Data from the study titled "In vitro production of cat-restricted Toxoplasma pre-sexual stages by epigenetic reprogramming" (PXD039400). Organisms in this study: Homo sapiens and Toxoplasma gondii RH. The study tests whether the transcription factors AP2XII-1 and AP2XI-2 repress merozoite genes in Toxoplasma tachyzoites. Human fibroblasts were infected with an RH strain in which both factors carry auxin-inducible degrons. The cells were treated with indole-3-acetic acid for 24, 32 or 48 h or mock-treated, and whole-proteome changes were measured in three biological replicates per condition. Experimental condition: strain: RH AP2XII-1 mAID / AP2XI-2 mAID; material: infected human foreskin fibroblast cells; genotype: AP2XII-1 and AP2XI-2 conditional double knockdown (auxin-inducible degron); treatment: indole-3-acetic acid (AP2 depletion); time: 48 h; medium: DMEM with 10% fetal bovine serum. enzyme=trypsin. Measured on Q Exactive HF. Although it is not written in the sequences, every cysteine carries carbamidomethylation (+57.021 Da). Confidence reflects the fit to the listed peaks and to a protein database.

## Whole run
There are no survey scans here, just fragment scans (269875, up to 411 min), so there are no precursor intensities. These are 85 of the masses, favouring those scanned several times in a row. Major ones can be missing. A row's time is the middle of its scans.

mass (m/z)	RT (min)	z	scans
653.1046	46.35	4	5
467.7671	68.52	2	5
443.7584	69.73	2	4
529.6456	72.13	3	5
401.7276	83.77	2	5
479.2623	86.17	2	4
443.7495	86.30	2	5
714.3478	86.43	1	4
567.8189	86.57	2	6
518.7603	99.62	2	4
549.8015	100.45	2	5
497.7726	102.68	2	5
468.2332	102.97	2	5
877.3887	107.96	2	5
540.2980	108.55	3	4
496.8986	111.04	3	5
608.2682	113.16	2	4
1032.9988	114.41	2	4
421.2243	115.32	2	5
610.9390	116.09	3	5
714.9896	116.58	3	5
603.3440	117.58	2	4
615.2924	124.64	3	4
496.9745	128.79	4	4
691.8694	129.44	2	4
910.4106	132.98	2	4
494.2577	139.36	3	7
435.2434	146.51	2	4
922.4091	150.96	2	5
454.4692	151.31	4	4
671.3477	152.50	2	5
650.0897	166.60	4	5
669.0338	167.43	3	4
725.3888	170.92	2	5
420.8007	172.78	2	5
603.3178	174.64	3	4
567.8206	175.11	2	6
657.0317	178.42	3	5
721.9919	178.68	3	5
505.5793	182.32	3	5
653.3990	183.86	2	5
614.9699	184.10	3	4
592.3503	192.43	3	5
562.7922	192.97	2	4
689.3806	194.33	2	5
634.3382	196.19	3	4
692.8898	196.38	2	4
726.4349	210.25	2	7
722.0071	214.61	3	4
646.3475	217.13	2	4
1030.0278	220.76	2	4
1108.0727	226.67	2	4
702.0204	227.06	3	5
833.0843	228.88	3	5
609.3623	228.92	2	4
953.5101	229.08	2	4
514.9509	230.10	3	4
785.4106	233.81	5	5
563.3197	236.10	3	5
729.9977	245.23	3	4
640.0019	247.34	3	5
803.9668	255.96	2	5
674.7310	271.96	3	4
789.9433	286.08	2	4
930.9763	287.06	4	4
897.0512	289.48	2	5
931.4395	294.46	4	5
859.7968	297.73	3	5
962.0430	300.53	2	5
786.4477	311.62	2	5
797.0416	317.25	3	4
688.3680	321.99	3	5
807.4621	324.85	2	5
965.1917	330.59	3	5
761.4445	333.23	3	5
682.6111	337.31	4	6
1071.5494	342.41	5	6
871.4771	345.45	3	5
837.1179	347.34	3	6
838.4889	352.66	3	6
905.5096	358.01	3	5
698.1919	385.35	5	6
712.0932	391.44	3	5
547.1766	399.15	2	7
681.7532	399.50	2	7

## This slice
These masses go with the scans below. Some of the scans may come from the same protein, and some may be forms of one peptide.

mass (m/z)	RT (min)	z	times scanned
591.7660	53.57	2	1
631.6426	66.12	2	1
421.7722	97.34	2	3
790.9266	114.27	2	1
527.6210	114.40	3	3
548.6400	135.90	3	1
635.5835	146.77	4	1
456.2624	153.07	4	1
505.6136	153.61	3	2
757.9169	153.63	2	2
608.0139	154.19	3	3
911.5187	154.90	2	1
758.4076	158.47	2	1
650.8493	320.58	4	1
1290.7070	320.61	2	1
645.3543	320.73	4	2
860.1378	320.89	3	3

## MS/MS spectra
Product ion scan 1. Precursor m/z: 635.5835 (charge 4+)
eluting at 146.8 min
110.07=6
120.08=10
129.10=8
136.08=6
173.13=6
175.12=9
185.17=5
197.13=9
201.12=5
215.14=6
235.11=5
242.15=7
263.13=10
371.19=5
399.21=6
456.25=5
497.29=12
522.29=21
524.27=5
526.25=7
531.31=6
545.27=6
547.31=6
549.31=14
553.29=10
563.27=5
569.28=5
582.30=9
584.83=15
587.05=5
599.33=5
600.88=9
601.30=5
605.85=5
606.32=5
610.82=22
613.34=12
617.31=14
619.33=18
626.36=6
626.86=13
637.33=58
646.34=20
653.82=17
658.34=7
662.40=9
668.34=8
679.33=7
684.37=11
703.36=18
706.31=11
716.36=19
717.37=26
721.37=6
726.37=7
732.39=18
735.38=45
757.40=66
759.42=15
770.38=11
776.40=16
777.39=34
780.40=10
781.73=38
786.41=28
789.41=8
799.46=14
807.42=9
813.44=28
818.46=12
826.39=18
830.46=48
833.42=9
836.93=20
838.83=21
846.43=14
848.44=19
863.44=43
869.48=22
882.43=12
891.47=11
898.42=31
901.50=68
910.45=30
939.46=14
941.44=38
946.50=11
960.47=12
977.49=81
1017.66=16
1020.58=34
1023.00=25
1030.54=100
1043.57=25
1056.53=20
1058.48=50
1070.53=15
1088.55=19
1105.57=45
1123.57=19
Interpretation: VPPAINQFTHTLDKNQTSQLMR
How sure: secure
Protein: 60S ribosomal protein L7a (BN1205_073140, B9PKF7, Toxoplasma gondii)
Peak assignments:
- 175.12: y(1)
- 547.31: y(4)
- 735.38: y(6)
- 863.44: y(7)
- 977.49: y(8)
- 610.82: y(10)++
- 786.41: y(13)++
- 836.93: y(14)++
- 910.45: y(15)++
- 1123.57: y(19)++
- 781.73: y(20)+++
- 197.13: b(2)
- 1105.57: b(10)
- 553.29: b(10)++
- 617.31: y(5)-NH3
- 717.37: y(6)-H2O
- 846.43: y(7)-NH3
- 960.47: y(8)-NH3
- 658.34: y(11)-H2O++
- 777.39: y(13)-H2O++
- 1023.00: y(17)-NH3++
- 1088.55: b(10)-NH3
- 110.07: Imm-H
- 120.08: Imm-F

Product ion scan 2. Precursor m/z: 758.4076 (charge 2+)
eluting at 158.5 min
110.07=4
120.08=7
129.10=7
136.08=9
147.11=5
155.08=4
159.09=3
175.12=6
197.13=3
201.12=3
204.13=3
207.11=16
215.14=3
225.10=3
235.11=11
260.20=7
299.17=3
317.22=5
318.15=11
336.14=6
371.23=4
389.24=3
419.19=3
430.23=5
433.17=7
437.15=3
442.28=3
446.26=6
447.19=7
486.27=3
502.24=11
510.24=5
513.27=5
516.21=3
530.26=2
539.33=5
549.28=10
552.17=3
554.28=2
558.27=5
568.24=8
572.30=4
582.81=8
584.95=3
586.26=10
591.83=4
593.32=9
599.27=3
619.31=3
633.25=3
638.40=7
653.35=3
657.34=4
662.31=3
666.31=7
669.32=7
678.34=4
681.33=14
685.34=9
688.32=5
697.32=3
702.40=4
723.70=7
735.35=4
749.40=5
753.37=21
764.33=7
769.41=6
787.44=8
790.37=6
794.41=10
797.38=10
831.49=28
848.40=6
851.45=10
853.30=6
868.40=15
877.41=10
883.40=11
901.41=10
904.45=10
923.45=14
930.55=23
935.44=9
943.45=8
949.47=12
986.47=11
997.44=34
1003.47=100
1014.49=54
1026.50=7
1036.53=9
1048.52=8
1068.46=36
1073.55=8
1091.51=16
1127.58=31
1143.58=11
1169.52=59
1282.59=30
Interpretation: YGIN(deam)HVTDLIEIK
How sure: secure
Protein: 60S ribosomal protein L7a (BN1205_073140, B9PKF7, Toxoplasma gondii)
Peak assignments:
- 147.11: y(1)
- 260.20: y(2)
- 389.24: y(3)
- 831.49: y(7)
- 930.55: y(8)
- 591.83: y(10)++
- 586.26: b(5)
- 901.41: b(8)
- 1014.49: b(9)
- 1127.58: b(10)
- 685.34: b(12)++
- 129.10: y(1)-H2O
- 371.23: y(3)-H2O
- 582.81: y(10)-H2O++
- 883.40: b(8)-H2O
- 749.40: parent-H2O++
- 110.07: Imm-H
- 136.08: Imm-Y

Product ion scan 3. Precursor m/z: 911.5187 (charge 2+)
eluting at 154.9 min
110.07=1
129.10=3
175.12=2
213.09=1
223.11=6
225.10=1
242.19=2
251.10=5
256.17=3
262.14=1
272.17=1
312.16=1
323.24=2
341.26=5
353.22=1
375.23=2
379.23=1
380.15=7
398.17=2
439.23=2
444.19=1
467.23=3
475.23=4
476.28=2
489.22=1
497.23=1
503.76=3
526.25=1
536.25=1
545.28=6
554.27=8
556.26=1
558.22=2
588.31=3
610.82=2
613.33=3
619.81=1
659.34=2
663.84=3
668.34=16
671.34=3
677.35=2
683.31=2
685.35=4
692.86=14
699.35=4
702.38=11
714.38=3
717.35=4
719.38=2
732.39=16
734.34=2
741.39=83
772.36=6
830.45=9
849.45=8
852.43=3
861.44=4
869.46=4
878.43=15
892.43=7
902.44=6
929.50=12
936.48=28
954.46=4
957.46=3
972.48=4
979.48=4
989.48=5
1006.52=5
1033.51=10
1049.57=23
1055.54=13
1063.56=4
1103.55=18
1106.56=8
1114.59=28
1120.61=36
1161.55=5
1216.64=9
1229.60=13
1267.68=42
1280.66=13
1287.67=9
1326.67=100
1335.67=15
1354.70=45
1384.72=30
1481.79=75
Interpretation: LKVPPAINQFTHTLDK
How sure: secure
Protein: 60S ribosomal protein L7a (BN1205_073140, B9PKF7, Toxoplasma gondii)
Peak assignments:
- 262.14: y(2)
- 375.23: y(3)
- 476.28: y(4)
- 613.33: y(5)
- 714.38: y(6)
- 861.44: y(7)
- 1103.55: y(9)
- 1216.64: y(10)
- 1287.67: y(11)
- 1384.72: y(12)
- 692.86: y(12)++
- 1481.79: y(13)
- 741.39: y(13)++
- 242.19: b(2)
- 341.26: b(3)
- 129.10: y(1)-H2O
- 972.48: y(8)-NH3
- 732.39: y(13)-H2O++
- 323.24: b(3)-H2O
- 379.23: int PPAI
- 467.23: int HTLD
- 110.07: Imm-H

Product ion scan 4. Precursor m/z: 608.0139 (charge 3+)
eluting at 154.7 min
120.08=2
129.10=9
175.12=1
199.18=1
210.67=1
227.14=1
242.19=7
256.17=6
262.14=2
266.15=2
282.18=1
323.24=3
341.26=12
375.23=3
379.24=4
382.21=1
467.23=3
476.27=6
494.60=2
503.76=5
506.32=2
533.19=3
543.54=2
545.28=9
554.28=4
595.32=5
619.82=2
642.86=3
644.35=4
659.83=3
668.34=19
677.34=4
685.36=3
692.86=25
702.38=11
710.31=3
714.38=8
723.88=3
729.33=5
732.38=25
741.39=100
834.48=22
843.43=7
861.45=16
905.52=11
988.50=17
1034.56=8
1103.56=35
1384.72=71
The same neutral mass as scan 3, at another charge and at about the same time. The peaks in common include scan 3's y(3), y(4), y(6), y(7), y(9), y(12), y(12)++ and y(13)++.
Interpretation: LKVPPAINQFTHTLDK
How sure: secure
Protein: 60S ribosomal protein L7a (BN1205_073140, B9PKF7, Toxoplasma gondii)
Peak assignments:
- 262.14: y(2)
- 375.23: y(3)
- 476.27: y(4)
- 714.38: y(6)
- 861.45: y(7)
- 1103.56: y(9)
- 644.35: y(11)++
- 1384.72: y(12)
- 692.86: y(12)++
- 741.39: y(13)++
- 494.60: y(13)+++
- 242.19: b(2)
- 341.26: b(3)
- 129.10: y(1)-H2O
- 595.32: y(5)-H2O
- 843.43: y(7)-H2O
- 732.38: y(13)-H2O++
- 323.24: b(3)-H2O
- 266.15: int PPA
- 282.18: int PAI
- 379.24: int PPAI
- 120.08: Imm-F

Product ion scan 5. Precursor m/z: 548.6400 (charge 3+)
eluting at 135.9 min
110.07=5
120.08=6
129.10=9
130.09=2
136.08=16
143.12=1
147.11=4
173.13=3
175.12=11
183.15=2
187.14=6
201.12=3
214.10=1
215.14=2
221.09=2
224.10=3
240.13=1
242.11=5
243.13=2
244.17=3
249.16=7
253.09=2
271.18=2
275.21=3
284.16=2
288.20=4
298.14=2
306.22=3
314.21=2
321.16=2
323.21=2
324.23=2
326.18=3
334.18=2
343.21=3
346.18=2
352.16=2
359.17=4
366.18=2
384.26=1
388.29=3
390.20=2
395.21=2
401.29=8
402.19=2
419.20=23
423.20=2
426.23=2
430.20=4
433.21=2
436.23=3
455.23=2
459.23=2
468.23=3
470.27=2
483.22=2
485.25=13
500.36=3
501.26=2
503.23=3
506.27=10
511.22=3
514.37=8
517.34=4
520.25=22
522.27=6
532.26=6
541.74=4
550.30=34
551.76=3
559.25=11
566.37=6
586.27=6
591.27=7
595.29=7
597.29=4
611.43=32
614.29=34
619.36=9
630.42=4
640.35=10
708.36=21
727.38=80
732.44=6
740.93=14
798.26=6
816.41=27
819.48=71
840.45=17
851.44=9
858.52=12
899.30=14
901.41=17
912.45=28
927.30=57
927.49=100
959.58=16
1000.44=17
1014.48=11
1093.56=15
Compared with scan 2, the neutral mass is about 128.10 Da heavier. The peaks in common include scan 2's b(5), b(8), b(9) and y(1). Moved by the same mass: that scan's y(2) to 388.29 (y(3) here), y(3) to 517.34 (y(4) here), y(7) to 959.58 (y(8) here).
Interpretation: YGIN(deam)HVTDLIEIKK
How sure: probable
Protein: 60S ribosomal protein L7a (BN1205_073140, B9PKF7, Toxoplasma gondii)
Peak assignments:
- 147.11: y(1)
- 275.21: y(2)
- 388.29: y(3)
- 517.34: y(4)
- 630.42: y(5)
- 858.52: y(7)
- 959.58: y(8)
- 740.93: y(13)++
- 221.09: b(2)
- 334.18: b(3)
- 586.27: b(5)
- 901.41: b(8)
- 1014.48: b(9)
- 129.10: y(1)-H2O
- 130.09: y(1)-NH3
- 110.07: Imm-H
- 136.08: Imm-Y

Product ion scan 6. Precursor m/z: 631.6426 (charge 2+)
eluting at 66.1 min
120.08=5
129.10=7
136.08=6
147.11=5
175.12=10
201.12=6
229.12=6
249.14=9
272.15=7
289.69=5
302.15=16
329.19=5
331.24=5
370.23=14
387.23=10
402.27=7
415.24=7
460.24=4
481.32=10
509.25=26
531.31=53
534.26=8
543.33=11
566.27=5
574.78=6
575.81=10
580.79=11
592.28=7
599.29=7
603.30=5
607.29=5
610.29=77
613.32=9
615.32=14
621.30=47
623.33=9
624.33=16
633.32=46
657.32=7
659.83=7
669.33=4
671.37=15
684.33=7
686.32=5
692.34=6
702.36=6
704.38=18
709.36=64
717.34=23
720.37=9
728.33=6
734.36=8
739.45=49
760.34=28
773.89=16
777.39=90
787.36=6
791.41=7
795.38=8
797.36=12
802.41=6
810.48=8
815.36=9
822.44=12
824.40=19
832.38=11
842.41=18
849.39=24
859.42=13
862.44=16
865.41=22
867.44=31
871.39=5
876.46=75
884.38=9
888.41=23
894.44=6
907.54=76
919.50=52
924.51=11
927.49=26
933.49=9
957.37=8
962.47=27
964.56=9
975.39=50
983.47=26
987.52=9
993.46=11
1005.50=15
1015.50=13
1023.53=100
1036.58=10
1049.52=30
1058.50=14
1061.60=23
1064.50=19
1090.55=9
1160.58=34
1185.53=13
Interpretation: not identified
Several fragments fit a peptide of similar m/z: ASSTLDASHFVGVSSTNGR (3+), giving y(1) 175.12, b(5) 460.24, y(5) 534.26, y(6) 621.30, y(8) 777.39, y(9) 876.46, y(10) 1023.53, y(11) 1160.58

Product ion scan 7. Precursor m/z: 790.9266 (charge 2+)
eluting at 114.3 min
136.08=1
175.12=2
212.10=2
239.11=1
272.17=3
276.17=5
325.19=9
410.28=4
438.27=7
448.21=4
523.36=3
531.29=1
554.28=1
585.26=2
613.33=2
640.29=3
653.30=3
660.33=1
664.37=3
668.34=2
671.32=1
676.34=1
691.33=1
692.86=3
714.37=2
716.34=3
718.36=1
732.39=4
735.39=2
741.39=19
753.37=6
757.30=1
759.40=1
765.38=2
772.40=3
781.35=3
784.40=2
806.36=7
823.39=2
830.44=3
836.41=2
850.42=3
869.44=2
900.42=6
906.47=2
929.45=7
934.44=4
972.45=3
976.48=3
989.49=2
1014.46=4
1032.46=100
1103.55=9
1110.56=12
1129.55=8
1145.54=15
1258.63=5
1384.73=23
Relative to scan 4, the neutral mass is about 241.18 Da lighter. Recurring here: scan 4's y(6), y(9), y(12), y(12)++ and y(13)++.
Interpretation: VPPAINQFTHTLDK
How sure: probable
Protein: 60S ribosomal protein L7a (BN1205_073140, B9PKF7, Toxoplasma gondii)
Peak assignments:
- 613.33: y(5)
- 714.37: y(6)
- 989.49: y(8)
- 1103.55: y(9)
- 1384.73: y(12)
- 692.86: y(12)++
- 741.39: y(13)++
- 732.39: y(13)-H2O++
- 276.17: b(3)-H2O
Probably mixed in: IPNLLPEGSVDGDTR (2+), giving y(1) 175.12, b(3) 325.19, b(4) 438.27, y(4) 448.21, y(8) 806.36, y(11) 1145.54, y(12) 1258.63

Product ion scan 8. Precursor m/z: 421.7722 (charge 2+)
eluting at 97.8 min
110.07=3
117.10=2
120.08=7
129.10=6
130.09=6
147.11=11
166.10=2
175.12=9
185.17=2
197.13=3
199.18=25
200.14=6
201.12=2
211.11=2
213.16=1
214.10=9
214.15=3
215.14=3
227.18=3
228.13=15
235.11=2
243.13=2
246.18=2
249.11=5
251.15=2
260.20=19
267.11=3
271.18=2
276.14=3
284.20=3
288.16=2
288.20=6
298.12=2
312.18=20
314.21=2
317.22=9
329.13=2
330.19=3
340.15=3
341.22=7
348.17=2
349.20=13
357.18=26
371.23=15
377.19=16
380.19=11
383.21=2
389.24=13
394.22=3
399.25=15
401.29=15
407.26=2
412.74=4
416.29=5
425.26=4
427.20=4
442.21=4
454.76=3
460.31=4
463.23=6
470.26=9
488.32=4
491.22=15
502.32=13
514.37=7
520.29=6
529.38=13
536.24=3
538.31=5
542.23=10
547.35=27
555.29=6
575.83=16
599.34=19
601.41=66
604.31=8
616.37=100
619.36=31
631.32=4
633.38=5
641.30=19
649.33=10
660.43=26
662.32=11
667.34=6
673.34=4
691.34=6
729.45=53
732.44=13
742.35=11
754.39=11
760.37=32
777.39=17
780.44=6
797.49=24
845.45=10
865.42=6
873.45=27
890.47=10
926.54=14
Interpretation: LINIELK
How sure: secure
Protein: 60S ribosomal protein L7a (BN1205_073140, B9PKF7, Toxoplasma gondii)
Peak assignments:
- 147.11: y(1)
- 260.20: y(2)
- 389.24: y(3)
- 502.32: y(4)
- 616.37: y(5)
- 729.45: y(6)
- 227.18: b(2)
- 341.22: b(3)
- 129.10: y(1)-H2O
- 130.09: y(1)-NH3
- 371.23: y(3)-H2O
- 599.34: y(5)-NH3
- 199.18: a(2)
- 357.18: int NIE
- 470.26: int INIE

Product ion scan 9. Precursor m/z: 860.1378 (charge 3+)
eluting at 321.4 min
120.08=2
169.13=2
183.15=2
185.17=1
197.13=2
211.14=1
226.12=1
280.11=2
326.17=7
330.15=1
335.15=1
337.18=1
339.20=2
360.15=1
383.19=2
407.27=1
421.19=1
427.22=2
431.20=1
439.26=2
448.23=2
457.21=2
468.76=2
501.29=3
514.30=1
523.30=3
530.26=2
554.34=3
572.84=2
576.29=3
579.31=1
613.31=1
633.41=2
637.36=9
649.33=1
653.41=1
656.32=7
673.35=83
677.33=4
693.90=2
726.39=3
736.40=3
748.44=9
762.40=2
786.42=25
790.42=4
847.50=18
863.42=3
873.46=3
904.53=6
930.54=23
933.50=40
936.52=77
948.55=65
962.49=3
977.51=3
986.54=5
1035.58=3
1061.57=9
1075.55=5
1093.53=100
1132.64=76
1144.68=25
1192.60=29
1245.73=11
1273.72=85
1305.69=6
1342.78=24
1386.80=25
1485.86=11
Interpretation: LVVIAHDVTPVELVCFIPQLCR
How sure: secure
Protein: 60S ribosomal protein L7a (BN1205_073140, B9PKF7, Toxoplasma gondii)
Peak assignments:
- 335.15: y(2)
- 448.23: y(3)
- 576.29: y(4)
- 673.35: y(5)
- 337.18: y(5)++
- 786.42: y(6)
- 933.50: y(7)
- 1093.53: y(8)
- 1192.60: y(9)
- 1305.69: y(10)
- 633.41: b(6)
- 748.44: b(7)
- 847.50: b(8)
- 948.55: b(9)
- 523.30: b(10)++
- 1144.68: b(11)
- 572.84: b(11)++
- 1273.72: b(12)
- 637.36: b(12)++
- 1386.80: b(13)
- 693.90: b(13)++
- 1485.86: b(14)
- 431.20: y(3)-NH3
- 656.32: y(5)-NH3
- 930.54: b(9)-H2O
- 514.30: b(10)-H2O++
- 185.17: a(2)
- 169.13: int PV-CO
- 183.15: int IP-CO
- 197.13: int PV
- 211.14: int IP
- 226.12: int PQ
- 326.17: int PVE
- 339.20: int IPQ
- 421.19: int CFI
- 427.22: int TPVE
- 439.26: int PVEL
- 120.08: Imm-F
Probably mixed in: ETFPLPVPGEVFFLK (2+), giving y(3) 407.27, y(4) 554.34, y(5) 653.41, y(8) 936.52, y(9) 1035.58, y(10) 1132.64, y(11) 1245.73, y(12) 1342.78

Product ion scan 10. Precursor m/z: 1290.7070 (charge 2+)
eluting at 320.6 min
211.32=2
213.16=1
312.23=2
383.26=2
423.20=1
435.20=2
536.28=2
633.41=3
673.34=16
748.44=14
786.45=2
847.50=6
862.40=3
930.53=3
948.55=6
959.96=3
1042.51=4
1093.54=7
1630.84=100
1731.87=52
Interpretation: LVVIAHDVTPVELVCFIPQLCR isolated at M+2
How sure: probable
Protein: 60S ribosomal protein L7a (BN1205_073140, B9PKF7, Toxoplasma gondii)
Peak assignments:
- 673.34: y(5)
- 1093.54: y(8)
- 1630.84: y(13)
- 1731.87: y(14)
- 213.16: b(2)
- 312.23: b(3)
- 633.41: b(6)
- 748.44: b(7)
- 847.50: b(8)
- 948.55: b(9)
- 930.53: b(9)-H2O
- 383.26: int VVIA

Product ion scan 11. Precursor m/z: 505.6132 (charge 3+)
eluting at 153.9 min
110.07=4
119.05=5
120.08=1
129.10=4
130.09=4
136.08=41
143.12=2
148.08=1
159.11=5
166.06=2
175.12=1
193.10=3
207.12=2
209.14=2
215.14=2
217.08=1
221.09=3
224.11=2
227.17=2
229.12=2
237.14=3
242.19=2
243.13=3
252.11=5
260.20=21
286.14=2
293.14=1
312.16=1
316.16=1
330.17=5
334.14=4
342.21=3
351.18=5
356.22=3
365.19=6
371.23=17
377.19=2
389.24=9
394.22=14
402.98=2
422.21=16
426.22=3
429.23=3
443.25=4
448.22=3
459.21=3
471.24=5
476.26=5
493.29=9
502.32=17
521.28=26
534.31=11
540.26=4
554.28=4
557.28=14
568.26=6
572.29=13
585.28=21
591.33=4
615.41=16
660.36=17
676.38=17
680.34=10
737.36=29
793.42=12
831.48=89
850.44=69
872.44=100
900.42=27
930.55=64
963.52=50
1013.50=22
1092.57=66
Against scan 2, the neutral mass is about 0.98 Da lighter. Recurring here: that scan's y(2), y(3), y(7) and y(8). Moved by the same mass, divided by the ion's charge: scan 2's b(5) to 585.28, b(8) to 900.42, b(9) to 1013.50, y(10)++ to 591.33.
Interpretation: YGINHVTDLIEIK
How sure: secure
Protein: 60S ribosomal protein L7a (BN1205_073140, B9PKF7, Toxoplasma gondii)
Peak assignments:
- 260.20: y(2)
- 389.24: y(3)
- 502.32: y(4)
- 615.41: y(5)
- 831.48: y(7)
- 930.55: y(8)
- 534.31: y(9)++
- 591.33: y(10)++
- 676.38: y(12)++
- 221.09: b(2)
- 448.22: b(4)
- 585.28: b(5)
- 293.14: b(5)++
- 900.42: b(8)
- 1013.50: b(9)
- 129.10: y(1)-H2O
- 130.09: y(1)-NH3
- 242.19: y(2)-H2O
- 371.23: y(3)-H2O
- 568.26: b(5)-NH3
- 193.10: a(2)
- 557.28: a(5)
- 209.14: int HV-CO
- 215.14: int IE-CO
- 217.08: int TD
- 224.11: int NH-CO
- 229.12: int DL
- 237.14: int HV
- 243.13: int IE
- 252.11: int NH
- 312.16: int TDL-H2O
- 330.17: int TDL
- 351.18: int NHV
- 356.22: int LIE
- 365.19: int INH
- 422.21: int GINH
- 429.23: int VTDL
- 443.25: int TDLI
- 471.24: int DLIE
- 110.07: Imm-H
- 136.08: Imm-Y

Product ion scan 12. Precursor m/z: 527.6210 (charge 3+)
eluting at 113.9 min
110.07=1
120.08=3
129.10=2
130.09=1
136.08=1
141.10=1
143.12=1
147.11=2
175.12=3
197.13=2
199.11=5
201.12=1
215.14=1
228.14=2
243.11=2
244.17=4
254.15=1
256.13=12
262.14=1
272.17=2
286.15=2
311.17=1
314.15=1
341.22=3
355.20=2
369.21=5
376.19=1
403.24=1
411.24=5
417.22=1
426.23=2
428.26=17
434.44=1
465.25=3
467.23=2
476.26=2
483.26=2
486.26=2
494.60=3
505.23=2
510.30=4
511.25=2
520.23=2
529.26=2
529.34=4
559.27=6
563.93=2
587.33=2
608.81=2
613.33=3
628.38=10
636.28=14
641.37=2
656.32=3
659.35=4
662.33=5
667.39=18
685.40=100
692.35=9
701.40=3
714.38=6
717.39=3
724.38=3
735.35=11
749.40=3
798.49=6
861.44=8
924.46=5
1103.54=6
Same neutral mass as scan 7, at another charge and at about the same time. Recurring here: scan 7's y(5), y(6) and y(9).
Interpretation: VPPAINQFTHTLDK
How sure: probable
Protein: 60S ribosomal protein L7a (BN1205_073140, B9PKF7, Toxoplasma gondii)
Peak assignments:
- 147.11: y(1)
- 262.14: y(2)
- 476.26: y(4)
- 613.33: y(5)
- 714.38: y(6)
- 861.44: y(7)
- 1103.54: y(9)
- 608.81: y(10)++
- 494.60: y(13)+++
- 197.13: b(2)
- 129.10: y(1)-H2O
- 130.09: y(1)-NH3
- 486.26: y(8)-H2O++
- 110.07: Imm-H
- 120.08: Imm-F

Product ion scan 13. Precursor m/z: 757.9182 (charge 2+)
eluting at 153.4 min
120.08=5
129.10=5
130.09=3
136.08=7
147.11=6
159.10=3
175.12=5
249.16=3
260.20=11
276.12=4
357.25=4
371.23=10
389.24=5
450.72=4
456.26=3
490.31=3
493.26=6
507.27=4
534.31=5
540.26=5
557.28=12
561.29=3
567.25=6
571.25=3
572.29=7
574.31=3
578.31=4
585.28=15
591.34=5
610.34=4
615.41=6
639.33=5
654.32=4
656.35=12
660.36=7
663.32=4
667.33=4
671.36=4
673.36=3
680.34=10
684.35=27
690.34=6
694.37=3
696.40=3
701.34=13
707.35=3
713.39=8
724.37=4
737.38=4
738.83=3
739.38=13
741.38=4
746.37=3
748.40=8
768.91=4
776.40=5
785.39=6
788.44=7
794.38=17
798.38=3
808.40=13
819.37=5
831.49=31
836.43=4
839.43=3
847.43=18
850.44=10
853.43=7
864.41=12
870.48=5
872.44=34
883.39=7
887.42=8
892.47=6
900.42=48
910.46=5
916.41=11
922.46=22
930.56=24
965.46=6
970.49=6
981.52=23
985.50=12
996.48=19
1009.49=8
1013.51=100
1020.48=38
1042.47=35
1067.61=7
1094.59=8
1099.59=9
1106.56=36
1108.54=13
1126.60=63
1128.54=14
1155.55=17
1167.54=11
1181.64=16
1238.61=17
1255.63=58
Same neutral mass as scan 11, in a different charge state and at about the same time. The peaks in common include scan 11's b(8), b(9), y(2), y(3), y(5), y(7), y(8) and y(9)++.
Interpretation: YGINHVTDLIEIK
How sure: secure
Protein: 60S ribosomal protein L7a (BN1205_073140, B9PKF7, Toxoplasma gondii)
Peak assignments:
- 147.11: y(1)
- 260.20: y(2)
- 389.24: y(3)
- 615.41: y(5)
- 831.49: y(7)
- 930.56: y(8)
- 1067.61: y(9)
- 534.31: y(9)++
- 585.28: b(5)
- 684.35: b(6)
- 785.39: b(7)
- 900.42: b(8)
- 450.72: b(8)++
- 1013.51: b(9)
- 1126.60: b(10)
- 1255.63: b(11)
- 129.10: y(1)-H2O
- 130.09: y(1)-NH3
- 371.23: y(3)-H2O
- 883.39: b(8)-NH3
- 996.48: b(9)-NH3
- 1238.61: b(11)-NH3
- 557.28: a(5)
- 656.35: a(6)
- 136.08: Imm-Y

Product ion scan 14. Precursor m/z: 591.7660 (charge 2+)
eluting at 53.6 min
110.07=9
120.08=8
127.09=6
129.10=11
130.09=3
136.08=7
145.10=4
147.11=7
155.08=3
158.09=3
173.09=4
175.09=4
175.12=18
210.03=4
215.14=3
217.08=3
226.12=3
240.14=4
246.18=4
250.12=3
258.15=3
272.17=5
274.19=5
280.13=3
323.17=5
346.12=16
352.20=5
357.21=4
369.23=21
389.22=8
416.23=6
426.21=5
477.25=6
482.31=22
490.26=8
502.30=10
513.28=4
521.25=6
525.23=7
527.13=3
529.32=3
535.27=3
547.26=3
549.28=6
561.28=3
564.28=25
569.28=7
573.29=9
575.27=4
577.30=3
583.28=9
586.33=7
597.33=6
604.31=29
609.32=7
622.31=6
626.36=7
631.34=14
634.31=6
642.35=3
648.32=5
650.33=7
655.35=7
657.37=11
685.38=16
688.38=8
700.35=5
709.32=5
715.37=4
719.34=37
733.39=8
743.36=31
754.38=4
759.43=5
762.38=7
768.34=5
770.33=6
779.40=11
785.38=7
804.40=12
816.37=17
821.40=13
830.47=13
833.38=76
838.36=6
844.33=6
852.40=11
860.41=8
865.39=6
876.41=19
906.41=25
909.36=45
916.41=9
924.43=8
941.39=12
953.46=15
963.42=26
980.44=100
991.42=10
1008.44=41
Interpretation: AMFNDNSEVR
How sure: secure
Protein: 60S ribosomal protein L7a (BN1205_073140, B9PKF7, Toxoplasma gondii)
Peak assignments:
- 175.12: y(1)
- 274.19: y(2)
- 490.26: y(4)
- 604.31: y(5)
- 719.34: y(6)
- 833.38: y(7)
- 980.44: y(8)
- 158.09: y(1)-NH3
- 963.42: y(8)-NH3
- 175.09: a(2)
- 120.08: Imm-F

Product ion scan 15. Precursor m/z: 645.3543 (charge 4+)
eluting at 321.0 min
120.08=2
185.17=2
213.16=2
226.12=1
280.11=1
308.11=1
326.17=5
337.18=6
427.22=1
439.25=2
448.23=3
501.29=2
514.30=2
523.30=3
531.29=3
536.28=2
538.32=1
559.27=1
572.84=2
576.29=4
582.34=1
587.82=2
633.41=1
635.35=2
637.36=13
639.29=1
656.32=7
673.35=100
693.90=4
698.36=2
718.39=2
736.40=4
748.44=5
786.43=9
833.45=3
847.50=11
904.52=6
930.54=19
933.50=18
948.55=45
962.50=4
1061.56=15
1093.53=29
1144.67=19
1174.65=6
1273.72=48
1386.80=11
The same neutral mass as scan 9, at another charge and at about the same time. Shared peaks include that scan's b(13)++, y(3), y(4), y(5), y(5)++, y(6), y(7) and y(8).
Interpretation: LVVIAHDVTPVELVCFIPQLCR
How sure: secure
Protein: 60S ribosomal protein L7a (BN1205_073140, B9PKF7, Toxoplasma gondii)
Peak assignments:
- 448.23: y(3)
- 576.29: y(4)
- 673.35: y(5)
- 337.18: y(5)++
- 786.43: y(6)
- 933.50: y(7)
- 1093.53: y(8)
- 213.16: b(2)
- 633.41: b(6)
- 748.44: b(7)
- 847.50: b(8)
- 948.55: b(9)
- 523.30: b(10)++
- 1144.67: b(11)
- 572.84: b(11)++
- 1273.72: b(12)
- 637.36: b(12)++
- 1386.80: b(13)
- 693.90: b(13)++
- 559.27: y(4)-NH3
- 656.32: y(5)-NH3
- 930.54: b(9)-H2O
- 514.30: b(10)-H2O++
- 185.17: a(2)
- 226.12: int PQ
- 280.11: int CF-CO
- 308.11: int CF
- 326.17: int PVE
- 427.22: int TPVE
- 439.25: int PVEL
- 698.36: int PVELVC
- 120.08: Imm-F

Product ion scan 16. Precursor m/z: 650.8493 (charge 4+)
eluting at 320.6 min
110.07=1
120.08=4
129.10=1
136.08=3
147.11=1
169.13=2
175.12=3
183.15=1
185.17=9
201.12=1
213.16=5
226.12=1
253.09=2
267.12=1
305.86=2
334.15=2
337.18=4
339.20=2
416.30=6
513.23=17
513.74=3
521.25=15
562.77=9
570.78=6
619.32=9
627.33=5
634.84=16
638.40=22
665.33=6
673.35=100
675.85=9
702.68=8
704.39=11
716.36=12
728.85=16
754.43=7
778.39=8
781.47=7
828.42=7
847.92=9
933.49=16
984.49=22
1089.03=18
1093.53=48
Interpretation: LVVIAHDVTPVELVCFIPQLCR with a sodium ion in place of a proton (+21.982 Da); the site is not settled
How sure: uncertain
Protein: 60S ribosomal protein L7a (BN1205_073140, B9PKF7, Toxoplasma gondii), if the peptide is right
Peak assignments:
- 175.12: y(1)
- 673.35: y(5)
- 337.18: y(5)++
- 933.49: y(7)
- 1093.53: y(8)
- 728.85: y(11)++
- 778.39: y(12)++
- 984.49: y(16)++
- 213.16: b(2)
- 754.43: b(14)++
- 185.17: a(2)
- 201.12: int VT
- 226.12: int PQ
- 253.09: int HD
- 339.20: int IPQ
- 110.07: Imm-H
- 120.08: Imm-F

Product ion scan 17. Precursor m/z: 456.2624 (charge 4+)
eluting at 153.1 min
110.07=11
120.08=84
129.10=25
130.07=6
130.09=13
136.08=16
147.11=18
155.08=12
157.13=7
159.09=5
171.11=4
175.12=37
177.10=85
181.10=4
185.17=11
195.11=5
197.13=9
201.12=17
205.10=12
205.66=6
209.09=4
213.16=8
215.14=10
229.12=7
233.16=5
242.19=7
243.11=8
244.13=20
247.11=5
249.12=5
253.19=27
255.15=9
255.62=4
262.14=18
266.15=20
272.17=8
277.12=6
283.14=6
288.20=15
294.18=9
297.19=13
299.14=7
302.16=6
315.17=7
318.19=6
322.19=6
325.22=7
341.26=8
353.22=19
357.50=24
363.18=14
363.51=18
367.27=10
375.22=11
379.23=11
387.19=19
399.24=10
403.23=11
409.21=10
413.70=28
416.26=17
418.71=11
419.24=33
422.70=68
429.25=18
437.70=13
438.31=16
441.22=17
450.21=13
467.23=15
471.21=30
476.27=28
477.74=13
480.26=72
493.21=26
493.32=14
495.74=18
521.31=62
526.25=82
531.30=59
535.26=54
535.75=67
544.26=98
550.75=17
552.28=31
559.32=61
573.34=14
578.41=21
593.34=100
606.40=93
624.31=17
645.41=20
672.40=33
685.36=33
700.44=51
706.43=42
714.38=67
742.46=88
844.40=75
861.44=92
Same neutral mass as scan 4, at another charge, but 2 min earlier. The peaks in common include scan 4's b(2), b(3), y(2), y(3), y(4), y(6) and y(7).
Interpretation: LKVPPAINQFTHTLDK
How sure: secure
Protein: 60S ribosomal protein L7a (BN1205_073140, B9PKF7, Toxoplasma gondii)
Peak assignments:
- 147.11: y(1)
- 262.14: y(2)
- 375.22: y(3)
- 476.27: y(4)
- 714.38: y(6)
- 861.44: y(7)
- 552.28: y(9)++
- 242.19: b(2)
- 341.26: b(3)
- 438.31: b(4)
- 606.40: b(6)
- 129.10: y(1)-H2O
- 130.09: y(1)-NH3
- 244.13: y(2)-H2O
- 266.15: int PPA
- 294.18: int VPP
- 325.22: int KVP
- 379.23: int PPAI
- 110.07: Imm-H
- 120.08: Imm-F

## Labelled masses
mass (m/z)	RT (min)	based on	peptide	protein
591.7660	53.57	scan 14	AMFNDNSEVR	60S ribosomal protein L7a (B9PKF7)
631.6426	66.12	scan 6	unassigned	-
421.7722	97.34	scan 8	LINIELK	60S ribosomal protein L7a (B9PKF7)
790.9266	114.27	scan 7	VPPAINQFTHTLDK	60S ribosomal protein L7a (B9PKF7)
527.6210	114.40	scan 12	VPPAINQFTHTLDK	60S ribosomal protein L7a (B9PKF7)
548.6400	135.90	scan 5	YGIN(deam)HVTDLIEIKK	60S ribosomal protein L7a (B9PKF7)
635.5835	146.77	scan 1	VPPAINQFTHTLDKNQTSQLMR	60S ribosomal protein L7a (B9PKF7)
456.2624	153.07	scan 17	LKVPPAINQFTHTLDK	60S ribosomal protein L7a (B9PKF7)
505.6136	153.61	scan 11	YGINHVTDLIEIK	60S ribosomal protein L7a (B9PKF7)
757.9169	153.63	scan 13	YGINHVTDLIEIK	60S ribosomal protein L7a (B9PKF7)
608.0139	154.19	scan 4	LKVPPAINQFTHTLDK	60S ribosomal protein L7a (B9PKF7)
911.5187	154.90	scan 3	LKVPPAINQFTHTLDK	60S ribosomal protein L7a (B9PKF7)
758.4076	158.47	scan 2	YGIN(deam)HVTDLIEIK	60S ribosomal protein L7a (B9PKF7)
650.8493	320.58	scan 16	LVVIAHDVTPVELVCFIPQLCR, carrying a sodium ion in place of a proton (+21.982 Da) at an undetermined site (only a guess)	60S ribosomal protein L7a (B9PKF7), if the peptide is right
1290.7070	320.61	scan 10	LVVIAHDVTPVELVCFIPQLCR isolated at M+2	60S ribosomal protein L7a (B9PKF7)
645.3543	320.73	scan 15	LVVIAHDVTPVELVCFIPQLCR	60S ribosomal protein L7a (B9PKF7)
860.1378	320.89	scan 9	LVVIAHDVTPVELVCFIPQLCR	60S ribosomal protein L7a (B9PKF7)

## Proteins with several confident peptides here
- Scans 1, 2, 3, 4, 5, 7, 8, 9, 10, 11, 12, 13, 14, 15 and 17: 8 peptides of 60S ribosomal protein L7a (BN1205_073140, B9PKF7, Toxoplasma gondii). These scans cover residues 82-105, 145-158, 161-182, 231-240 and 262-268 of its 276 residues. Scan 16 may belong here too.